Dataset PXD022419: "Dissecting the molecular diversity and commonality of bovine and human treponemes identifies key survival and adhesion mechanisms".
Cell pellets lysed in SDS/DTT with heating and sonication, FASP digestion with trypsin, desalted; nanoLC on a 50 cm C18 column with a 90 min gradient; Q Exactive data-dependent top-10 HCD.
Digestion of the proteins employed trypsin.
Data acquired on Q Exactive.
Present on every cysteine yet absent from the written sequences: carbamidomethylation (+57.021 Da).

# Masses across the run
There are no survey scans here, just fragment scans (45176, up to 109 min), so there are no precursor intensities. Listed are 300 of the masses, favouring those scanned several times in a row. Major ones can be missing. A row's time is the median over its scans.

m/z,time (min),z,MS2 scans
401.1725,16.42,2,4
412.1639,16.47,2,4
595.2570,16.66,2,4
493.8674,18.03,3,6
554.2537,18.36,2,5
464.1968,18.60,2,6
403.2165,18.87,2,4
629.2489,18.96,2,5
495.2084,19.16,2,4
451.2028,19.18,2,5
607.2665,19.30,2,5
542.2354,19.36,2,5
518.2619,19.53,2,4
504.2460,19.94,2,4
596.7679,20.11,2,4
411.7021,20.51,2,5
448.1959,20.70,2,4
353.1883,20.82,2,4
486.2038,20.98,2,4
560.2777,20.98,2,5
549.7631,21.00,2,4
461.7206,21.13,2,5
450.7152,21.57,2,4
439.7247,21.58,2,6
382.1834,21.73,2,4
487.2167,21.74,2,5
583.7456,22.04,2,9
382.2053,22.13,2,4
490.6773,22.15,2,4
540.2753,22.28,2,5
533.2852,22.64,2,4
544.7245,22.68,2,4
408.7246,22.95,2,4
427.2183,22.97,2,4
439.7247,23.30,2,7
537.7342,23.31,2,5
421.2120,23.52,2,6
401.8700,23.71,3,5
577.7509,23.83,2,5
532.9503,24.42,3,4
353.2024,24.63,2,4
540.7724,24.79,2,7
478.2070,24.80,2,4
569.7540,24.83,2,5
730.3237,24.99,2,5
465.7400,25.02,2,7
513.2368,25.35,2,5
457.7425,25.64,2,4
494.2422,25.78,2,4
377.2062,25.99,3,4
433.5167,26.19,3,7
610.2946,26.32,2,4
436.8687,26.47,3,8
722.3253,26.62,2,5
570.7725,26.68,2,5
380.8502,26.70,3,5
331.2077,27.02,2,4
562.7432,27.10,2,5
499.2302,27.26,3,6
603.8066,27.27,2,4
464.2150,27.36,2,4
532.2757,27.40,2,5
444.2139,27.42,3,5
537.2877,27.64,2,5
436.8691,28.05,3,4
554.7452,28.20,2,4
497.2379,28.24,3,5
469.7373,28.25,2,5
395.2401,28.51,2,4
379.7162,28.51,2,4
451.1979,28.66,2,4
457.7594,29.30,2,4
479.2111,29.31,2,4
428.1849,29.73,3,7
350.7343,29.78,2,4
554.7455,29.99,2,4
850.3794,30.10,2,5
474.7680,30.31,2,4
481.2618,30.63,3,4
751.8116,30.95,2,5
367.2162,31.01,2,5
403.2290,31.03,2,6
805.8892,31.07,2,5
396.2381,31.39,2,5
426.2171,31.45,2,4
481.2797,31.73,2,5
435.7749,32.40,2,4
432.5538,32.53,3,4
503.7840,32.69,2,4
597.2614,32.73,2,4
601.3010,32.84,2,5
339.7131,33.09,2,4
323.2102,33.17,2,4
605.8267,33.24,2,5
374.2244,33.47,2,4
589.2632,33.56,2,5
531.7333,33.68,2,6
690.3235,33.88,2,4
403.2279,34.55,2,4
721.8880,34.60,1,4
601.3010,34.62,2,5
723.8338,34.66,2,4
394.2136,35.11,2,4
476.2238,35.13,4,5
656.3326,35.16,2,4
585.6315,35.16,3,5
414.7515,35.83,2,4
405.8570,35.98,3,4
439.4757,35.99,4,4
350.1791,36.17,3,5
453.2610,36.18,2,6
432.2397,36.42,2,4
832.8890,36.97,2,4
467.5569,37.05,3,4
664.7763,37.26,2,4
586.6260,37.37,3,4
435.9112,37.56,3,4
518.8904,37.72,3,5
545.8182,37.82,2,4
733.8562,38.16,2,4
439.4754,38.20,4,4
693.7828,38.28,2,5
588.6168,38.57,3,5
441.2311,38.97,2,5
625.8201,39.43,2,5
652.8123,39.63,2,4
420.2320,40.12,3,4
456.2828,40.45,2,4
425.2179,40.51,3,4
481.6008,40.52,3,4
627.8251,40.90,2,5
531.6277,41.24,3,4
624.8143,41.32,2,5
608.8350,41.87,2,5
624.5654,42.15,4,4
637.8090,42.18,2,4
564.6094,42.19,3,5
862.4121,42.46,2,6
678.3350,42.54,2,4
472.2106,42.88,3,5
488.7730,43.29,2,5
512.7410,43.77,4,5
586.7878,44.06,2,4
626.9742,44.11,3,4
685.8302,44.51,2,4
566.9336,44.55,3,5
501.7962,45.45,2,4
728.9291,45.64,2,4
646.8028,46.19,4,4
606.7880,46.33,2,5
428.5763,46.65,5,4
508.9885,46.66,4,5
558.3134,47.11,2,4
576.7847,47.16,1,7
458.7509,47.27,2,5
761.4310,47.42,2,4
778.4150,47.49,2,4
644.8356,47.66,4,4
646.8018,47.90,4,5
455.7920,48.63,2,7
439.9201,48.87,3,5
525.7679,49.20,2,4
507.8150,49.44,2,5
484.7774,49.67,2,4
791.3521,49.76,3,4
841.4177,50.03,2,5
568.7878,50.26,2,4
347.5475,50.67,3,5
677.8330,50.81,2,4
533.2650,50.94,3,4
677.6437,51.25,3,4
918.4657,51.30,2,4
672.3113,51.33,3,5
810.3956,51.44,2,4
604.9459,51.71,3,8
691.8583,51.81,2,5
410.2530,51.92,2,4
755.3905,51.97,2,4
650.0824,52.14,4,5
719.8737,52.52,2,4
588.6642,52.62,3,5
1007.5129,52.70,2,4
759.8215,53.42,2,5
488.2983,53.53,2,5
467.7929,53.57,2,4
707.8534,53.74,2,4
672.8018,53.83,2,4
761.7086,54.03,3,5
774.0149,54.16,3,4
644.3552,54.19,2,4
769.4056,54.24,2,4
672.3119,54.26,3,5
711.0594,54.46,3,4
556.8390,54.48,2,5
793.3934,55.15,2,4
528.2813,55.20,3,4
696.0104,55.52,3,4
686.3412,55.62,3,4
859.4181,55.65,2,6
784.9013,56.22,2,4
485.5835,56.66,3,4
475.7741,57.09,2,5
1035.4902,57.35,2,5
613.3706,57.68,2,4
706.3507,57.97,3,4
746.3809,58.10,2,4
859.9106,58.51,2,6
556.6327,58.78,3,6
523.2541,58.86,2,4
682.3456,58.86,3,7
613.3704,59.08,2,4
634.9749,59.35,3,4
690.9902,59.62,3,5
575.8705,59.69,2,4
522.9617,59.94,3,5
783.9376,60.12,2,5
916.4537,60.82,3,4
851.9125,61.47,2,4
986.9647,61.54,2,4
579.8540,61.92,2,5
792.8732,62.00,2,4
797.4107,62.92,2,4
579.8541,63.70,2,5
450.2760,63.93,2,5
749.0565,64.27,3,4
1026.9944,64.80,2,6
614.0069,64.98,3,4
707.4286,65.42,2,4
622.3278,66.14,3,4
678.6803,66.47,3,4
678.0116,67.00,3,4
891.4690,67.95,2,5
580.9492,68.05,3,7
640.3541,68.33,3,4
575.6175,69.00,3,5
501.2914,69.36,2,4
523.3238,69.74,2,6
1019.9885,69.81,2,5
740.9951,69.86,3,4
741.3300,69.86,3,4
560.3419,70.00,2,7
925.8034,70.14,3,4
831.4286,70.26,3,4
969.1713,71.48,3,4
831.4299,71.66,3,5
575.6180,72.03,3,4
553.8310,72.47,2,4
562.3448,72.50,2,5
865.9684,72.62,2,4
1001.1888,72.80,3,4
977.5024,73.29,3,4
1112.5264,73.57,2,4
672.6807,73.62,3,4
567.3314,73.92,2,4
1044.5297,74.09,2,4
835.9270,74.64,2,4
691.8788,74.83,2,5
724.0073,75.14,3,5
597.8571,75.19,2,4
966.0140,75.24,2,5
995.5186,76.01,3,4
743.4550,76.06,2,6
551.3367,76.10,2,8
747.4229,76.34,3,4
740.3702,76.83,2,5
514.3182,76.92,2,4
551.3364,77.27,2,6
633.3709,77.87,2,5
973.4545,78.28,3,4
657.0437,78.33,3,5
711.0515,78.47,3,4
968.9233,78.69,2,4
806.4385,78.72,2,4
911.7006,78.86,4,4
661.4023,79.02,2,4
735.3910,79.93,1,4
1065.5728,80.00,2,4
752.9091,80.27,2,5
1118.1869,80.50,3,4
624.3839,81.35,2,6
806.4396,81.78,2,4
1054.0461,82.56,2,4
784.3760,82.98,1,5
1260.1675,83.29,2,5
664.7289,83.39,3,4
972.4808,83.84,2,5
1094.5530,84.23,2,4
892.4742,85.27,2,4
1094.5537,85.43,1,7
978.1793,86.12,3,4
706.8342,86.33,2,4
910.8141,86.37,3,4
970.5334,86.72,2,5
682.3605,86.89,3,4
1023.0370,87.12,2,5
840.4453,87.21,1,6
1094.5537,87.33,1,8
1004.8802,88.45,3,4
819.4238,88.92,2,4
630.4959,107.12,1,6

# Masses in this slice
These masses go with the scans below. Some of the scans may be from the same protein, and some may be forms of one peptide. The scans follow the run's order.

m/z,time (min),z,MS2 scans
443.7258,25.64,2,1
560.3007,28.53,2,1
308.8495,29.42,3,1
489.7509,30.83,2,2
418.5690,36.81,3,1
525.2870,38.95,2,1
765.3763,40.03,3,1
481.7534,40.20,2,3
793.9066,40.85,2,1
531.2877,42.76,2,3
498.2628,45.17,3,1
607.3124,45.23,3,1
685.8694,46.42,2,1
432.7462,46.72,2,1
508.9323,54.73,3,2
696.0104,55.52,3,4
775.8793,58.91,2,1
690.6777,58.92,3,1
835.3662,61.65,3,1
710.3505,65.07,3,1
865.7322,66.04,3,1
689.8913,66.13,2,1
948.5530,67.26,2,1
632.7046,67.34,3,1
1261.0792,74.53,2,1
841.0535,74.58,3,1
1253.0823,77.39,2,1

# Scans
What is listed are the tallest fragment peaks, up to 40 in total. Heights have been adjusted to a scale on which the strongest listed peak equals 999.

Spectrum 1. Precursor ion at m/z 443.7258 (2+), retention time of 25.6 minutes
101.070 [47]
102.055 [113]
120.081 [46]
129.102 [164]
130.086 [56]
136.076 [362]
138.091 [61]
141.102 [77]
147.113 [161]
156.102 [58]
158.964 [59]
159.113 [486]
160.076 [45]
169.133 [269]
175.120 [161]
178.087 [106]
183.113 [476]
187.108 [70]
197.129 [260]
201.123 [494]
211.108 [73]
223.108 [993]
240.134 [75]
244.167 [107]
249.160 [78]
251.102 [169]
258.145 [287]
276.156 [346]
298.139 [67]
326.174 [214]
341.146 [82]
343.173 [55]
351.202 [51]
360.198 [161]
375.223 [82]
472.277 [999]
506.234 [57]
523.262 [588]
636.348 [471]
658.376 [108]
Top candidate: SYIYGQR - favoured, 80%
Labelled peaks: {"imm. Q": 101.07, "imm. Y": 136.08, "y1": 175.12, "a2": 223.11, "b2": 251.10, "y3-NH3": 343.17, "y3": 360.20, "y4-NH3": 506.23, "y4": 523.26, "y5": 636.35}

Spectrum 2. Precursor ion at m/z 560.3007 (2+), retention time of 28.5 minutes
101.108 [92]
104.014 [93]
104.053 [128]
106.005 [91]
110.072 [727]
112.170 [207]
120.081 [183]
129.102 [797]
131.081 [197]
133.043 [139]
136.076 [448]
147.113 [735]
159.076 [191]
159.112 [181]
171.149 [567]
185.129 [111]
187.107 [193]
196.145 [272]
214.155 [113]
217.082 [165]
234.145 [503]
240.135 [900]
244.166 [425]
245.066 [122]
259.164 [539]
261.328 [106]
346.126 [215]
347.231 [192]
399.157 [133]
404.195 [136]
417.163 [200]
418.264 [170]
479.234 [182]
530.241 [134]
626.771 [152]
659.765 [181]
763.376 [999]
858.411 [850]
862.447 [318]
Top candidate: ASVVSEEALSK - secure, 98%
Labelled peaks: {"imm. K": 101.11, "y1-H2O": 129.10, "a2": 131.08, "y1": 147.11, "b2": 159.08, "y2": 234.15, "b3-H2O": 240.14, "internal-SEE": 346.13, "y3": 347.23, "internal-SEEA": 417.16, "y4": 418.26, "y7": 763.38, "y8": 862.45}

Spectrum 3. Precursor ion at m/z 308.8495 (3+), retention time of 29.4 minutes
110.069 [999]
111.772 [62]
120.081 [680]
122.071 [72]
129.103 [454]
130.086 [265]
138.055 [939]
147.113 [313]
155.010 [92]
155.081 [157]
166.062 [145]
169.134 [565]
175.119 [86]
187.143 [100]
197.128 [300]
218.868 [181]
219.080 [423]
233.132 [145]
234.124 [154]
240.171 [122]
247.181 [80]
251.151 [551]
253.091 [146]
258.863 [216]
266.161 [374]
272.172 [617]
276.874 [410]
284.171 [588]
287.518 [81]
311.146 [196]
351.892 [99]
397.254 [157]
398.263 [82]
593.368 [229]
Top candidate: AM(ox)LPVLHK - probable, 85%
Labelled peaks: {"imm. H": 110.07, "y1-H2O": 129.10, "y1-NH3": 130.09, "y1": 147.11, "b2-CH4SO": 155.08, "b2": 219.08, "y2-H2O": 266.16, "y2": 284.17, "precursor-CH4SO+++": 287.52, "y3": 397.25, "y5": 593.37}

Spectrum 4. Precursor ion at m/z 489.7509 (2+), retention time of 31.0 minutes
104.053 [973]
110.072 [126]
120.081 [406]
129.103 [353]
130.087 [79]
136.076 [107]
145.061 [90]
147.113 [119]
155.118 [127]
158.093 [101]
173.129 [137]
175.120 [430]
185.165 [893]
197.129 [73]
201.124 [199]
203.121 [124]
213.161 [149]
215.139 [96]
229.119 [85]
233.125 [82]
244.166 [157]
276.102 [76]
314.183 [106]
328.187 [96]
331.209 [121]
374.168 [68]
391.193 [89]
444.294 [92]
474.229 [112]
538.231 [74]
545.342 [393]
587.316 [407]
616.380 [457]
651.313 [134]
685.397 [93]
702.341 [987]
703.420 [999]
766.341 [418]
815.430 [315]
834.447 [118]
Top candidate: VLDLM(ox)SER - secure, 99%
Labelled peaks: {"imm. M": 104.05, "y1-NH3": 158.09, "y1": 175.12, "a2": 185.17, "b2": 213.16, "b3": 328.19, "y3-NH3": 374.17, "y3": 391.19, "y4-CH4SO": 474.23, "y4": 538.23, "y5-CH4SO": 587.32, "y5": 651.31, "y6-CH4SO": 702.34, "y6": 766.34, "y7-CH4SO": 815.43}

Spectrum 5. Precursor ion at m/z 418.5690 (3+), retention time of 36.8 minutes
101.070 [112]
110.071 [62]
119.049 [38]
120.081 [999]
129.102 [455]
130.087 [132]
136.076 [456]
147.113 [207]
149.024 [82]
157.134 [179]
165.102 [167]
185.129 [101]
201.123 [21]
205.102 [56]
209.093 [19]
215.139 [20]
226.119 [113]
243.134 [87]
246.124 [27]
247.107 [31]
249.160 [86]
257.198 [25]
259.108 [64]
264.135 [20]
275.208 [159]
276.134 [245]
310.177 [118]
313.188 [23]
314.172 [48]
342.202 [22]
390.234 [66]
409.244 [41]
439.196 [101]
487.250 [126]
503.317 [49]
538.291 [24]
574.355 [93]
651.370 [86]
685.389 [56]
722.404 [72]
Top candidate: FQYLQAIDKK - secure, 99%
Labelled peaks: {"imm. Q": 101.07, "imm. F": 120.08, "y1-H2O": 129.10, "y1-NH3": 130.09, "imm. Y": 136.08, "y1": 147.11, "internal-AI-CO": 157.13, "internal-AI": 185.13, "y2-H2O": 257.20, "b2-NH3": 259.11, "y2": 275.21, "b2": 276.13, "internal-LQA": 313.19, "y3": 390.23, "b3": 439.20, "y4": 503.32, "y5": 574.36, "y6-NH3": 685.39}

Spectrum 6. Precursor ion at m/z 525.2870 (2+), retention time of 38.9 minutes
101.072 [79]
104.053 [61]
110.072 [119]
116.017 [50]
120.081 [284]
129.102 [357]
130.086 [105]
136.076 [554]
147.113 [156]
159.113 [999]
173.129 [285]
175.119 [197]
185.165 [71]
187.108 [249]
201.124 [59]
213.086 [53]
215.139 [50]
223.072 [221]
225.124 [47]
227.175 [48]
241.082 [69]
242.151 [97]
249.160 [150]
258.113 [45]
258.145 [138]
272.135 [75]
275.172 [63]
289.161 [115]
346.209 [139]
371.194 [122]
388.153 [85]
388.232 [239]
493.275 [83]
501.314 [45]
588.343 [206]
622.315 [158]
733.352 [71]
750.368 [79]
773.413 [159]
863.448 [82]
Top candidate: SVLQEFAQK - secure, 99%
Labelled peaks: {"imm. Q": 101.07, "imm. F": 120.08, "y1-H2O": 129.10, "y1-NH3": 130.09, "y1": 147.11, "a2": 159.11, "b2": 187.11, "internal-LQ": 242.15, "y2-NH3": 258.15, "y2": 275.17, "y3": 346.21, "internal-LQE": 371.19, "y4": 493.28, "y5": 622.32, "y6-NH3": 733.35, "y6": 750.37, "y7": 863.45}

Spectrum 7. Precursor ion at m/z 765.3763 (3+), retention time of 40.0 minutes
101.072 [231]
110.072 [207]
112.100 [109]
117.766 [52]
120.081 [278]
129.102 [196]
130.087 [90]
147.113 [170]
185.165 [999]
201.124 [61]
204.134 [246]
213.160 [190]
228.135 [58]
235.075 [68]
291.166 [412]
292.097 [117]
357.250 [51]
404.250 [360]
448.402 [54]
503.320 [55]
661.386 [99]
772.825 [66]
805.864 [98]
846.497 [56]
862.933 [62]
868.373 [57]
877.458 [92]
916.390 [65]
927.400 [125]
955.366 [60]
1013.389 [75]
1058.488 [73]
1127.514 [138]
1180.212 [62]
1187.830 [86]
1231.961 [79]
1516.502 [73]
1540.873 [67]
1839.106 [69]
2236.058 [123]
Top candidate: LVQGSAQHSSM(ox)GSFAEGTVLSGK - probable, 90%
Labelled peaks: {"imm. Q": 101.07, "imm. H": 110.07, "imm. F": 120.08, "y1-H2O": 129.10, "y1-NH3": 130.09, "y1": 147.11, "a2": 185.17, "internal-TV": 201.12, "y2": 204.13, "b2": 213.16, "internal-VQ": 228.14, "internal-SM(ox)": 235.08, "y3": 291.17, "internal-SM(ox)G": 292.10, "y4": 404.25, "y5": 503.32, "y7": 661.39}

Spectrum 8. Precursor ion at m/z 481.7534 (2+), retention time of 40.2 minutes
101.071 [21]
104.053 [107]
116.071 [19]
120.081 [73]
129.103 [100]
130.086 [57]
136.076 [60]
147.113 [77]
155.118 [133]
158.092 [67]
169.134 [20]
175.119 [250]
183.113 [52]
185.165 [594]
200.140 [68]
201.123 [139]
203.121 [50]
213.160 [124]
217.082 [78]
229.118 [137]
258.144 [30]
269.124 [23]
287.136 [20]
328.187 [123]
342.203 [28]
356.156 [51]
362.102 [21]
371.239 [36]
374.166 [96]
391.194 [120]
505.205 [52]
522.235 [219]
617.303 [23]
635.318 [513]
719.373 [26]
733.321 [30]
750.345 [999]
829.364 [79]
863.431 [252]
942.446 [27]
Compared with scan 4, the neutral mass is about 16.00 Da lighter. Shared peaks include that scan's b2, b3, y1 and y3. Shifted by that mass: that scan's y4 to 522.24, y5 to 635.32, y6 to 750.35.
Top candidate: VLDLMSER - secure, 99%
Labelled peaks: {"imm. M": 104.05, "y1-NH3": 158.09, "y1": 175.12, "a2": 185.17, "internal-LD-CO": 201.12, "b2": 213.16, "internal-SE": 217.08, "internal-LD": 229.12, "y2-NH3": 287.14, "b3": 328.19, "internal-LDL": 342.20, "y3-NH3": 374.17, "y3": 391.19, "y4-NH3": 505.21, "y4": 522.24, "y5-H2O": 617.30, "y5": 635.32, "y6-NH3": 733.32, "y6": 750.35, "y7": 863.43}

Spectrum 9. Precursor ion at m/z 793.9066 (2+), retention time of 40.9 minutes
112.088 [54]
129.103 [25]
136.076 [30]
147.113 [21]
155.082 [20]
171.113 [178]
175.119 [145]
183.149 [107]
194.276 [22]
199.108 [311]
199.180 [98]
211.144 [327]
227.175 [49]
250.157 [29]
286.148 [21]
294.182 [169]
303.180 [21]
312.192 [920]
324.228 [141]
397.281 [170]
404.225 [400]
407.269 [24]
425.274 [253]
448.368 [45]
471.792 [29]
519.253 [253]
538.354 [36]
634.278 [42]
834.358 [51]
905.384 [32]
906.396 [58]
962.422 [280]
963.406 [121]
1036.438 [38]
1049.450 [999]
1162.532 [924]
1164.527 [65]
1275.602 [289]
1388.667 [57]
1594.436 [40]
Top candidate: TPLIISGAAEDDTQR - secure, 99%
Labelled peaks: {"imm. R-NH3": 112.09, "a2": 171.11, "y1": 175.12, "internal-PL-CO": 183.15, "b2": 199.11, "internal-LI-CO": 199.18, "internal-PL": 211.14, "internal-LI": 227.18, "y2-NH3": 286.15, "b3-H2O": 294.18, "y2": 303.18, "b3": 312.19, "internal-PLI": 324.23, "a4": 397.28, "y3": 404.23, "b4-H2O": 407.27, "b4": 425.27, "y4": 519.25, "b5": 538.35, "y5": 634.28, "y7": 834.36, "y9": 962.42, "y10": 1049.45, "y11": 1162.53}

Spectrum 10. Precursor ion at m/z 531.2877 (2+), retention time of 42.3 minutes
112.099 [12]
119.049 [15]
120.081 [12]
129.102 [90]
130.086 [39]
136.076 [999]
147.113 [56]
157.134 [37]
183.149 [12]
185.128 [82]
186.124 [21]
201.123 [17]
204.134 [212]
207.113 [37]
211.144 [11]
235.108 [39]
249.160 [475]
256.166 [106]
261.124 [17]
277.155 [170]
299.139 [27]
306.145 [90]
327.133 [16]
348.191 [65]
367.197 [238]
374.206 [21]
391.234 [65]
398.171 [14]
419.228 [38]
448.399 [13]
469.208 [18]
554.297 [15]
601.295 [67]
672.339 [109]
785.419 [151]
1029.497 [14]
Top candidate: IYLAAYYGK - secure, 99%
Labelled peaks: {"y1-H2O": 129.10, "y1-NH3": 130.09, "imm. Y": 136.08, "y1": 147.11, "internal-LA-CO": 157.13, "internal-LA": 185.13, "y2-H2O": 186.12, "y2": 204.13, "internal-AY-CO": 207.11, "internal-AY": 235.11, "a2": 249.16, "internal-LAA": 256.17, "b2": 277.16, "internal-YY-CO": 299.14, "internal-AAY": 306.15, "internal-YY": 327.13, "internal-YLA": 348.19, "y3": 367.20, "internal-AYY": 398.17, "internal-YLAA": 419.23, "internal-AAYY": 469.21, "y5": 601.30, "y6": 672.34, "y7": 785.42}

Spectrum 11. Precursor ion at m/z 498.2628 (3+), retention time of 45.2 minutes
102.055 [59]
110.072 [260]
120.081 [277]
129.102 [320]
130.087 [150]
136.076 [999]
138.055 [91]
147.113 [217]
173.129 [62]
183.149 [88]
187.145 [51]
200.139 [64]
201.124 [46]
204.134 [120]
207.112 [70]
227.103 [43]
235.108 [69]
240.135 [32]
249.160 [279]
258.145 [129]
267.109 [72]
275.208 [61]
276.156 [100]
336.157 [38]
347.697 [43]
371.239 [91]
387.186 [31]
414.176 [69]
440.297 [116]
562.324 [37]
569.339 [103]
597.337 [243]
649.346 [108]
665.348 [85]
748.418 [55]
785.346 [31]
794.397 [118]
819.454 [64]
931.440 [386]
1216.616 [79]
Top candidate: IYATIHEFIEEK - secure, 99%
Labelled peaks: {"imm. E": 102.06, "imm. H": 110.07, "imm. F": 120.08, "y1-H2O": 129.10, "y1-NH3": 130.09, "imm. Y": 136.08, "y1": 147.11, "internal-YA-CO": 207.11, "internal-YA": 235.11, "a2": 249.16, "y2-H2O": 258.15, "internal-HE": 267.11, "y2": 276.16, "internal-YAT": 336.16, "y3-H2O": 387.19, "internal-HEF": 414.18, "b5": 562.32, "y5": 665.35, "y6": 794.40, "y7": 931.44, "y10": 1216.62}

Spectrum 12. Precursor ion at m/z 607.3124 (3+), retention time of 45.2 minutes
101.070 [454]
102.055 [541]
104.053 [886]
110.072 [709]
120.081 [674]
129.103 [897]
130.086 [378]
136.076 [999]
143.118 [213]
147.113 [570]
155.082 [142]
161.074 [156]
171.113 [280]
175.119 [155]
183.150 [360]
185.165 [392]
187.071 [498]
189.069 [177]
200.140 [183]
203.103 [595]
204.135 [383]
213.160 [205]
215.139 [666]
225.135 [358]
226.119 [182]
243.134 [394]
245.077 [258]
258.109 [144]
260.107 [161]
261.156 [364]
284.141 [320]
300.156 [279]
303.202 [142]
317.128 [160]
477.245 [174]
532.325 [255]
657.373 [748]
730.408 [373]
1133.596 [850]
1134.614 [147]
Top candidate: IGMQAGEPIEHPWINK - probable, 90%
Labelled peaks: {"imm. Q": 101.07, "imm. E": 102.06, "imm. M": 104.05, "imm. H": 110.07, "y1-H2O": 129.10, "y1-NH3": 130.09, "a2": 143.12, "y1": 147.11, "b2": 171.11, "internal-AGE": 258.11, "y2": 261.16, "b3-H2O": 284.14, "internal-GMQ": 317.13, "internal-PIEH": 477.25, "y5": 657.37}

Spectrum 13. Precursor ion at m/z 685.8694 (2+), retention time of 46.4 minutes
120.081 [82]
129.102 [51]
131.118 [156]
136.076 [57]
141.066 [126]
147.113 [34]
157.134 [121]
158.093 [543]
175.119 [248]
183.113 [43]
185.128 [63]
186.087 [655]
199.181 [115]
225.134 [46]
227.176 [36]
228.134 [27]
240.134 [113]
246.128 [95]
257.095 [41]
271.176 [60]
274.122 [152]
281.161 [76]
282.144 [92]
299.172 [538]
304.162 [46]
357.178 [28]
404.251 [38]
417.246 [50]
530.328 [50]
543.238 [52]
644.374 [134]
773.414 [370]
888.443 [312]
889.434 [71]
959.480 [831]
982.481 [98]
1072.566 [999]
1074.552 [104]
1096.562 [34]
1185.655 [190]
Top candidate: NAILADENLIER - secure, 99%
Labelled peaks: {"internal-AI-CO": 157.13, "a2": 158.09, "y1": 175.12, "internal-AI": 185.13, "b2": 186.09, "internal-IL-CO": 199.18, "internal-IL": 227.18, "internal-NL": 228.13, "a3": 271.18, "b3-H2O": 281.16, "b3-NH3": 282.14, "b3": 299.17, "y2": 304.16, "internal-ENL": 357.18, "y3": 417.25, "y4": 530.33, "y5": 644.37, "y6": 773.41, "y7": 888.44, "y8": 959.48, "y9": 1072.57, "y10": 1185.66}

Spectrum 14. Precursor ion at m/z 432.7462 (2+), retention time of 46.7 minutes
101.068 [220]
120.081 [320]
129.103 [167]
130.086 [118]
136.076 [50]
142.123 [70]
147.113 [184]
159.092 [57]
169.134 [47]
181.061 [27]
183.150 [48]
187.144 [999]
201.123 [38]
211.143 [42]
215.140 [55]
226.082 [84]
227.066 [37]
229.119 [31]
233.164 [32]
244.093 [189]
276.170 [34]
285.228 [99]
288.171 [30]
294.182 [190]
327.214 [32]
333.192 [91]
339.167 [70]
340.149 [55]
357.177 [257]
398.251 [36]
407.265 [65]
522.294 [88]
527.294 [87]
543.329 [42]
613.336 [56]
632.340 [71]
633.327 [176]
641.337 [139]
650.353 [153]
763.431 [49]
Top candidate: TLQDLFK - secure, 99%
Labelled peaks: {"imm. F": 120.08, "y1-H2O": 129.10, "y1-NH3": 130.09, "y1": 147.11, "a2": 187.14, "internal-DL-CO": 201.12, "b2": 215.14, "internal-DL": 229.12, "internal-QD": 244.09, "y2-H2O": 276.17, "y2": 294.18, "internal-LQD": 357.18, "y3": 407.27, "y4": 522.29, "y5-H2O": 632.34, "y5-NH3": 633.33, "y5": 650.35, "y6": 763.43}
Probably mixed in: RGIAENIPIWK, 3+, precursor 432.92. Ions: b3 327.21, y2 333.19, b4 398.25, b5 527.29, y4 543.33, b6 641.34

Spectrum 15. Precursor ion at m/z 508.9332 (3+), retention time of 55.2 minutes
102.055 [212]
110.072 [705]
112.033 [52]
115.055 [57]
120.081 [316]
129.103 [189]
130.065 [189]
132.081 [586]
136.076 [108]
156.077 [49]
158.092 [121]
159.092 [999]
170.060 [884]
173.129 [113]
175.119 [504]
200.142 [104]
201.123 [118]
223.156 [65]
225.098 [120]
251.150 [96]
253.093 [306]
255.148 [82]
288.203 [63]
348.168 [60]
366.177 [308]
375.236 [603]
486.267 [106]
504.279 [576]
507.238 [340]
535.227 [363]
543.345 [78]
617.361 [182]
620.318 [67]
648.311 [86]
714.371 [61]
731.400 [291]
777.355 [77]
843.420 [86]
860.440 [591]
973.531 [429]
Top candidate: WLDHLENLESLR - secure, 99%
Labelled peaks: {"imm. E": 102.06, "imm. H": 110.07, "y1-NH3": 158.09, "imm. W": 159.09, "internal-SL-CO": 173.13, "y1": 175.12, "internal-SL": 201.12, "internal-HL-CO": 223.16, "internal-DH-CO": 225.10, "internal-HL": 251.15, "internal-DH": 253.09, "y2": 288.20, "internal-LDH": 366.18, "y3": 375.24, "y4-H2O": 486.27, "y4": 504.28, "y5": 617.36, "y6-NH3": 714.37, "y6": 731.40, "y7-NH3": 843.42, "y7": 860.44, "y8": 973.53}

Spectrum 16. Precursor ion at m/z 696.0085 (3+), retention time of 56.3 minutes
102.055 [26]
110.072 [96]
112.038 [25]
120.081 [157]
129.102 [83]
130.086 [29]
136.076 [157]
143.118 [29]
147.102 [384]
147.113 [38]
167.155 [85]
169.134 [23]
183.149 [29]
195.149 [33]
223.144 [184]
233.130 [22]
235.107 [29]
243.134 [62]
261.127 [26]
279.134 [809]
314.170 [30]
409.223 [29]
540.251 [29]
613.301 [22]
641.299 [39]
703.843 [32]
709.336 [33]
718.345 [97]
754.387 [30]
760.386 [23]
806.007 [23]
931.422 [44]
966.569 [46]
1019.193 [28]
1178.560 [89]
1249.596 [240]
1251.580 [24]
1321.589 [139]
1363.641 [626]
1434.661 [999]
Top candidate: IGGEFHLTHGEANAIM(ox)LPY - probable, 85%
Labelled peaks: {"imm. E": 102.06, "imm. H": 110.07, "imm. F": 120.08, "imm. Y": 136.08, "a2": 143.12, "internal-IM(ox)-CO": 233.13, "internal-IM(ox)": 261.13, "y2": 279.13, "b6": 641.30, "b14-NH3++": 709.34, "b7": 754.39, "b11": 1178.56, "b12": 1249.60, "b13": 1363.64, "b14": 1434.66}

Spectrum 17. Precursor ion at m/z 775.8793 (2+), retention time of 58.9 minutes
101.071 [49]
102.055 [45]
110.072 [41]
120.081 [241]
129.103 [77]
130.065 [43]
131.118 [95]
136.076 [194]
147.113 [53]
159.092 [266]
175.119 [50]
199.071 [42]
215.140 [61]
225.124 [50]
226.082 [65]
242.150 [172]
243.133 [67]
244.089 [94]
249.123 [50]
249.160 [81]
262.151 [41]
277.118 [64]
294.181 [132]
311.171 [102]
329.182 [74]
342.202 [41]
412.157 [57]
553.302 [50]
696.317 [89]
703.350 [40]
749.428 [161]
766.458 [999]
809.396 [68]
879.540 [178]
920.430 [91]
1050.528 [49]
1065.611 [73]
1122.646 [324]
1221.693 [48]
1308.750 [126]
Top candidate: ENWALQLSEADFK - secure, 99%
Labelled peaks: {"imm. Q": 101.07, "a1": 102.06, "imm. F": 120.08, "y1-H2O": 129.10, "y1": 147.11, "imm. W": 159.09, "b2-H2O": 226.08, "b2": 244.09, "y2": 294.18, "internal-QLS-H2O": 311.17, "internal-QLS": 329.18, "b3-H2O": 412.16, "y6": 696.32, "y7": 809.40, "y8-NH3": 920.43, "y9": 1050.53}

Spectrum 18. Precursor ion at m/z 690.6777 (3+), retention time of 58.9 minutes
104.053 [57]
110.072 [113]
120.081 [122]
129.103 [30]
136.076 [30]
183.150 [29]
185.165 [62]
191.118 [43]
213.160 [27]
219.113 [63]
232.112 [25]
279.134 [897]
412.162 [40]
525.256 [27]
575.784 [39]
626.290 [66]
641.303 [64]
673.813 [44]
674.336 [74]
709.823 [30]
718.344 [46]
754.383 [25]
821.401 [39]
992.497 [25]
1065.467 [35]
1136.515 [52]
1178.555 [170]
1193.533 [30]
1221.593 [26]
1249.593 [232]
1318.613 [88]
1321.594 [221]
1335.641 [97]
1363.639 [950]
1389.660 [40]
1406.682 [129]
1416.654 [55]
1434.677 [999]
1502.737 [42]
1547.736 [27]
Relative to scan 16, this peptide measures about 15.99 Da lighter. Recurring here: that scan's b6, b7, b11, b12, b13, b14 and y2.
Top candidate: IGGEFHLTHGEANAIMLPY - secure, 99%
Labelled peaks: {"imm. M": 104.05, "imm. H": 110.07, "imm. F": 120.08, "imm. Y": 136.08, "y2": 279.13, "b10++": 525.26, "b6": 641.30, "b13-NH3++": 673.81, "b7": 754.38, "b9": 992.50, "b11": 1178.56, "a12": 1221.59, "b12": 1249.59, "a13": 1335.64, "b13": 1363.64, "a14": 1406.68, "b14-H2O": 1416.65, "b14": 1434.68, "b15": 1547.74}

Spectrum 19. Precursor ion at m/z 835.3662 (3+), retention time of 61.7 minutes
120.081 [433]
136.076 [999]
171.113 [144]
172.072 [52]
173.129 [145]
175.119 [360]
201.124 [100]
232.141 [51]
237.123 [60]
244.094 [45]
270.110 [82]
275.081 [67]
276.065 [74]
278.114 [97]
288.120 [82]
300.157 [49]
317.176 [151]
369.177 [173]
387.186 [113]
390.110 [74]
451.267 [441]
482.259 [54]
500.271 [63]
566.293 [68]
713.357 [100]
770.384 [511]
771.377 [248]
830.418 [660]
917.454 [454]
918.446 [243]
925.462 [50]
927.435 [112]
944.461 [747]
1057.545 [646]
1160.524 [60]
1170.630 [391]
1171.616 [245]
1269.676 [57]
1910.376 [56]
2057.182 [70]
Top candidate: AAYNCDITYGTNNEFGFDYLR - probable, 90%
Labelled peaks: {"imm. F": 120.08, "imm. Y": 136.08, "y1": 175.12, "internal-NCD": 390.11, "y3": 451.27, "y4": 566.29, "y5": 713.36, "y6": 770.38, "y7": 917.45, "y9": 1160.52}

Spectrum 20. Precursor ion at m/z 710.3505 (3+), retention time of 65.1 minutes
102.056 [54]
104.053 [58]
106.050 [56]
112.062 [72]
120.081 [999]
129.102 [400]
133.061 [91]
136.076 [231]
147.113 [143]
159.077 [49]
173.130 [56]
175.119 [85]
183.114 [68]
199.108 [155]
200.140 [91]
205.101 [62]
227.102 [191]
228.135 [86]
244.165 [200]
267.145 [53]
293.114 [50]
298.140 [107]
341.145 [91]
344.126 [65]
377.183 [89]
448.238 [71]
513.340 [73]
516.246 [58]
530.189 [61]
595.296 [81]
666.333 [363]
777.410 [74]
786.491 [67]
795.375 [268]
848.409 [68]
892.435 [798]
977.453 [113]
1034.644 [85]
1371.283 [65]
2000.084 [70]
Top candidate: FEKGESLDAFLPEAFAMAR - probable, 90%
Labelled peaks: {"imm. E": 102.06, "imm. M": 104.05, "imm. F": 120.08, "y1": 175.12, "internal-PE-CO": 199.11, "internal-PE": 227.10, "internal-PEA": 298.14, "y4": 448.24, "internal-PEAFA": 516.25, "y5": 595.30, "y6": 666.33, "y7": 795.38, "y8": 892.44, "b9": 977.45}

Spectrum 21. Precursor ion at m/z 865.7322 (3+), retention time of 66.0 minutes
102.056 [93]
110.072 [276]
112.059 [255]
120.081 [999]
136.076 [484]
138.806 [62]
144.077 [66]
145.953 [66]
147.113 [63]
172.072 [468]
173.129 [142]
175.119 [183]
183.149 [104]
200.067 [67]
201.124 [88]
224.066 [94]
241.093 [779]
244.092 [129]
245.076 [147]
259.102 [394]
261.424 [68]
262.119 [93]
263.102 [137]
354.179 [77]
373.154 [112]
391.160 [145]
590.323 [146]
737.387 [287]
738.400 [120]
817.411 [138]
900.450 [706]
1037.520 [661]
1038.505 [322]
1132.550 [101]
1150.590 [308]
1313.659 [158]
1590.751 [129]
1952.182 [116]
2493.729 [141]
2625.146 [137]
Top candidate: NGSLFDEENFEYIHYFTQSVR - probable, 90%
Labelled peaks: {"imm. E": 102.06, "imm. H": 110.07, "imm. F": 120.08, "imm. Y": 136.08, "a2": 144.08, "b2": 172.07, "internal-SL-CO": 173.13, "y1": 175.12, "internal-SL": 201.12, "b3-H2O": 241.09, "internal-EN": 244.09, "internal-DE": 245.08, "b3": 259.10, "internal-NF": 262.12, "internal-FD": 263.10, "b4-H2O": 354.18, "internal-ENF": 391.16, "y5": 590.32, "y6": 737.39, "y7": 900.45, "y8": 1037.52, "y9": 1150.59, "y10": 1313.66}

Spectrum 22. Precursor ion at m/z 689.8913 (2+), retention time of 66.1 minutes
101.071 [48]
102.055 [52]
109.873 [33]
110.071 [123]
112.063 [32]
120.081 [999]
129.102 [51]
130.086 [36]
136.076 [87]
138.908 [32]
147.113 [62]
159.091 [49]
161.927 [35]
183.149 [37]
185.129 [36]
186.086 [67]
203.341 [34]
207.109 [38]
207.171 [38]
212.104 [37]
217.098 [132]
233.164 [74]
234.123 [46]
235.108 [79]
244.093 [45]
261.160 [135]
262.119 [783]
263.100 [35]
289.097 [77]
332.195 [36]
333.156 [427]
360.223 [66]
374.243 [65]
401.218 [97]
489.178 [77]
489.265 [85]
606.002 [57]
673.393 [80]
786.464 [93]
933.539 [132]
Top candidate: FNAIFLLAENVK - secure, 99%
Labelled peaks: {"imm. E": 102.06, "imm. F": 120.08, "y1-H2O": 129.10, "y1-NH3": 130.09, "y1": 147.11, "internal-AI": 185.13, "internal-NA": 186.09, "internal-IF-CO": 233.16, "a2": 234.12, "internal-EN": 244.09, "internal-IF": 261.16, "b2": 262.12, "internal-AIF": 332.20, "b3": 333.16, "y3": 360.22, "internal-IFL": 374.24, "y4": 489.27, "y6": 673.39, "y7": 786.46, "y8": 933.54}

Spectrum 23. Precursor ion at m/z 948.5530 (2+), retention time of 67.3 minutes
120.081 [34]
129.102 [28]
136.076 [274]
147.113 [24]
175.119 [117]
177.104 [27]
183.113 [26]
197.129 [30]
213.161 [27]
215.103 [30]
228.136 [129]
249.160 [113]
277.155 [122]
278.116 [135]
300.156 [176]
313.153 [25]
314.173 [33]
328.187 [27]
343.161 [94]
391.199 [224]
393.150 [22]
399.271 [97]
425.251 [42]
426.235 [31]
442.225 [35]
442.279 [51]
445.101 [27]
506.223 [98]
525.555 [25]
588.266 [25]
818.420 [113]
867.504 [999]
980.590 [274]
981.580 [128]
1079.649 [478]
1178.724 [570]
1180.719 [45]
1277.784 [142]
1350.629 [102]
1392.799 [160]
Top candidate: IYNLDVVVIPTNLPVAR - secure, 99%
Labelled peaks: {"imm. Y": 136.08, "y1": 175.12, "internal-PV": 197.13, "internal-VI": 213.16, "internal-DV": 215.10, "internal-NL": 228.14, "a2": 249.16, "b2": 277.16, "internal-YN": 278.12, "internal-PTN": 313.15, "internal-DVV": 314.17, "internal-LDV": 328.19, "internal-NLD": 343.16, "b3": 391.20, "y4-NH3": 425.25, "internal-IPTN": 426.24, "y4": 442.28, "internal-YNLD": 506.22, "y8": 867.50, "y9": 980.59, "y10": 1079.65, "y11": 1178.72, "y12": 1277.78, "y13": 1392.80}

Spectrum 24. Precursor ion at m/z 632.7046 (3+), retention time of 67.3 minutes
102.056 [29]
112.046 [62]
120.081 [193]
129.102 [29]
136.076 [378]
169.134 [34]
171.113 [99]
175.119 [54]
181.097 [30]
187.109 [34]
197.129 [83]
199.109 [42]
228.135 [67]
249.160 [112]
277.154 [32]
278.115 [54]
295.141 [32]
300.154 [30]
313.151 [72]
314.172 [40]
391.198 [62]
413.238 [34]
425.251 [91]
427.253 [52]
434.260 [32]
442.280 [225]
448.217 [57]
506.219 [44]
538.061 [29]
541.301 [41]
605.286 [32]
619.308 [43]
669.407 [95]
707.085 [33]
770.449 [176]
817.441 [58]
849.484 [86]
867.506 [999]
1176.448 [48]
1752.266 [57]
Same neutral mass as scan 23, at another charge and at about the same time. The peaks in common include that scan's b2, b3, y1, y4 and y8.
Top candidate: IYNLDVVVIPTNLPVAR - secure, 99%
Labelled peaks: {"imm. Y": 136.08, "internal-PV-CO": 169.13, "internal-VA": 171.11, "y1": 175.12, "internal-PT-H2O": 181.10, "internal-PV": 197.13, "internal-PT": 199.11, "internal-NL": 228.14, "a2": 249.16, "b2": 277.15, "internal-YN": 278.12, "internal-PTN-H2O": 295.14, "internal-PTN": 313.15, "internal-DVV": 314.17, "b3": 391.20, "internal-DVVV": 413.24, "y4-NH3": 425.25, "internal-LDVV": 427.25, "y8++": 434.26, "y4": 442.28, "b5": 619.31, "y6": 669.41, "y7": 770.45, "b7": 817.44, "y8-H2O": 849.48, "y8": 867.51}

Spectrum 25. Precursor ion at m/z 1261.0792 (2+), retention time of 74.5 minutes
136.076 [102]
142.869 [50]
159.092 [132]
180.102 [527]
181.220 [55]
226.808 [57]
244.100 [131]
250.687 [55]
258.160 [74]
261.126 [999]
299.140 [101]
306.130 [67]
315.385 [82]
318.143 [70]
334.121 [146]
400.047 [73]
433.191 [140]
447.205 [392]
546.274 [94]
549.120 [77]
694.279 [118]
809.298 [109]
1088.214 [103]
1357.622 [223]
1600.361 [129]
Top candidate: IM(ox)WVYYEYPGYNFDDLAAFK - uncertain, 60%
Labelled peaks: {"imm. Y": 136.08, "imm. W": 159.09, "b2": 261.13, "internal-YPG": 318.14, "internal-M(ox)W": 334.12, "internal-M(ox)WV": 433.19, "b3": 447.21, "b4": 546.27, "internal-PGYNFD": 694.28, "y12": 1357.62}

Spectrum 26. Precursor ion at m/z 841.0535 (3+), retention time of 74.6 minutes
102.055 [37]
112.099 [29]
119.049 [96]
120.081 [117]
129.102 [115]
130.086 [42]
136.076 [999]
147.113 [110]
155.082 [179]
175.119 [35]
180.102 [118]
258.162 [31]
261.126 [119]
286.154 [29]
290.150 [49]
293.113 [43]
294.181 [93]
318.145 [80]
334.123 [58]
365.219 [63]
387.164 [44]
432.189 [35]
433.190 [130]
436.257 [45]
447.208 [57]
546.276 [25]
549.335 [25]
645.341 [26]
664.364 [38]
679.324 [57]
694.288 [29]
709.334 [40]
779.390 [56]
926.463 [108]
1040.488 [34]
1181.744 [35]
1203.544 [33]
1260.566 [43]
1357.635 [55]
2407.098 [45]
Top candidate: IM(ox)WVYYEYPGYNFDDLAAFK - secure, 99%
Labelled peaks: {"imm. E": 102.06, "imm. F": 120.08, "y1-H2O": 129.10, "y1-NH3": 130.09, "imm. Y": 136.08, "y1": 147.11, "internal-PG": 155.08, "b2": 261.13, "internal-WV": 286.15, "internal-AAF": 290.15, "internal-YE": 293.11, "y2": 294.18, "internal-YPG": 318.15, "internal-M(ox)W": 334.12, "y3": 365.22, "internal-PGYN": 432.19, "internal-M(ox)WV": 433.19, "y4": 436.26, "b3": 447.21, "b4": 546.28, "y5": 549.34, "b5-CH4SO": 645.34, "y6": 664.36, "y12++": 679.32, "b5": 709.33, "y7": 779.39, "y8": 926.46, "y9": 1040.49, "y10": 1203.54, "y11": 1260.57, "y12": 1357.64}

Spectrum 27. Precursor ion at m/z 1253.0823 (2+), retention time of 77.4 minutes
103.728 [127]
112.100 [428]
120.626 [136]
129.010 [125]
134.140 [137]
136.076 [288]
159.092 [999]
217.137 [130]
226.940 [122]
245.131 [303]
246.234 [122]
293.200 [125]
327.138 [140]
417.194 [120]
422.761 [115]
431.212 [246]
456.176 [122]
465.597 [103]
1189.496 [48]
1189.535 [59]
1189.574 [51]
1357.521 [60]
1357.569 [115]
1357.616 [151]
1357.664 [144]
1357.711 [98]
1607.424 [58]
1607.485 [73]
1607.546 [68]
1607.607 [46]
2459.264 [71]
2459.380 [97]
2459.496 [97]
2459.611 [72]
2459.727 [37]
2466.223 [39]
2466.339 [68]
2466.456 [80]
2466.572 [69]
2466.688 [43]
Against scan 26, this peptide measures about 15.99 Da lighter. The peaks in common include that scan's y12. Moved by the same mass: that scan's b2 to 245.13, b3 to 431.21.
Top candidate: IMWVYYEYPGYNFDDLAAFK - uncertain, 60%
Labelled peaks: {"imm. Y": 136.08, "imm. W": 159.09, "a2": 217.14, "b2": 245.13, "internal-MWV": 417.19, "b3": 431.21, "internal-YYE": 456.18, "y12": 1357.66}

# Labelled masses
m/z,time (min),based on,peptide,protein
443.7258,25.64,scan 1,SYIYGQR (uncertain),"secA, if the peptide is right"
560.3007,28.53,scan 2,ASVVSEEALSK,rnc
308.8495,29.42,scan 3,AM(ox)LPVLHK,secA
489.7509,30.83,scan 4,VLDLM(ox)SER,Alcohol dehydrogenase iron-type/glycerol dehydrogenase GldA domain-containing protein (A0AA87TG55)
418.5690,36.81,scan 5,FQYLQAIDKK,secA
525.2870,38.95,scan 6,SVLQEFAQK,rnc
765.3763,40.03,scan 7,LVQGSAQHSSM(ox)GSFAEGTVLSGK,secA
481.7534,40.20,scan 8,VLDLMSER,Alcohol dehydrogenase iron-type/glycerol dehydrogenase GldA domain-containing protein (A0AA87TG55)
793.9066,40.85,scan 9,TPLIISGAAEDDTQR,secA
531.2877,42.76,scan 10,IYLAAYYGK,Alcohol dehydrogenase iron-type/glycerol dehydrogenase GldA domain-containing protein (A0AA87TG55)
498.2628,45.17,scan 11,IYATIHEFIEEK,secA
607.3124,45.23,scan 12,IGMQAGEPIEHPWINK,secA
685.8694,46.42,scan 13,NAILADENLIER,secA
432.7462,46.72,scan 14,TLQDLFK,secA
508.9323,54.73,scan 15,WLDHLENLESLR,secA
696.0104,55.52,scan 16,IGGEFHLTHGEANAIM(ox)LPY,Alcohol dehydrogenase iron-type/glycerol dehydrogenase GldA domain-containing protein (A0AA87TG55)
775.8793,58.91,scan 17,ENWALQLSEADFK,secA
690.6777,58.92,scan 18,IGGEFHLTHGEANAIMLPY,Alcohol dehydrogenase iron-type/glycerol dehydrogenase GldA domain-containing protein (A0AA87TG55)
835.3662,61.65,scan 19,AAYNCDITYGTNNEFGFDYLR,secA
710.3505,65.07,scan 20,FEKGESLDAFLPEAFAMAR,secA
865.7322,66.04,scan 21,NGSLFDEENFEYIHYFTQSVR,secA
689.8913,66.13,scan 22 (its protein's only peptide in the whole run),FNAIFLLAENVK,Methyl-accepting chemotaxis protein (S5ZX44) (rests on one peptide)
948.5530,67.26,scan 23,IYNLDVVVIPTNLPVAR,secA
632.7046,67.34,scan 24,IYNLDVVVIPTNLPVAR,secA
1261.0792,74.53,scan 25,IM(ox)WVYYEYPGYNFDDLAAFK (uncertain),"Alcohol dehydrogenase iron-type/glycerol dehydrogenase GldA domain-containing protein (A0AA87TG55), if the peptide is right"
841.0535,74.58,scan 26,IM(ox)WVYYEYPGYNFDDLAAFK,Alcohol dehydrogenase iron-type/glycerol dehydrogenase GldA domain-containing protein (A0AA87TG55)
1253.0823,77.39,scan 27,IMWVYYEYPGYNFDDLAAFK (uncertain),"Alcohol dehydrogenase iron-type/glycerol dehydrogenase GldA domain-containing protein (A0AA87TG55), if the peptide is right"

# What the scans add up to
- Scans 2 and 6: 2 peptides of Ribonuclease 3 (rnc, S6A922, Treponema pedis). These scans cover residues 89-99 and 174-182 of its 245 residues.
- Scans 3, 5, 7, 9, 11, 12, 13, 14, 15, 17, 19, 20, 21, 23 and 24: 14 peptides of Protein translocase subunit SecA (secA, S6A909, Treponema pedis). These scans cover residues 20-27, 32-44, 54-72, 168-188, 221-235, 302-322, 411-427, 623-638, 677-700, 718-724, 777-798 and 857-879 of its 916 residues. Scan 1 may belong here too.
- Scans 4, 8, 10, 16, 18 and 26: 4 peptides of Alcohol dehydrogenase iron-type/glycerol dehydrogenase GldA domain-containing protein (HMPREF9195_01532, A0AA87TG55, Treponema medium). These scans cover residues 103-122, 268-286, 343-350 and 372-380 of its 384 residues. Scans 25 and 27 may belong here too.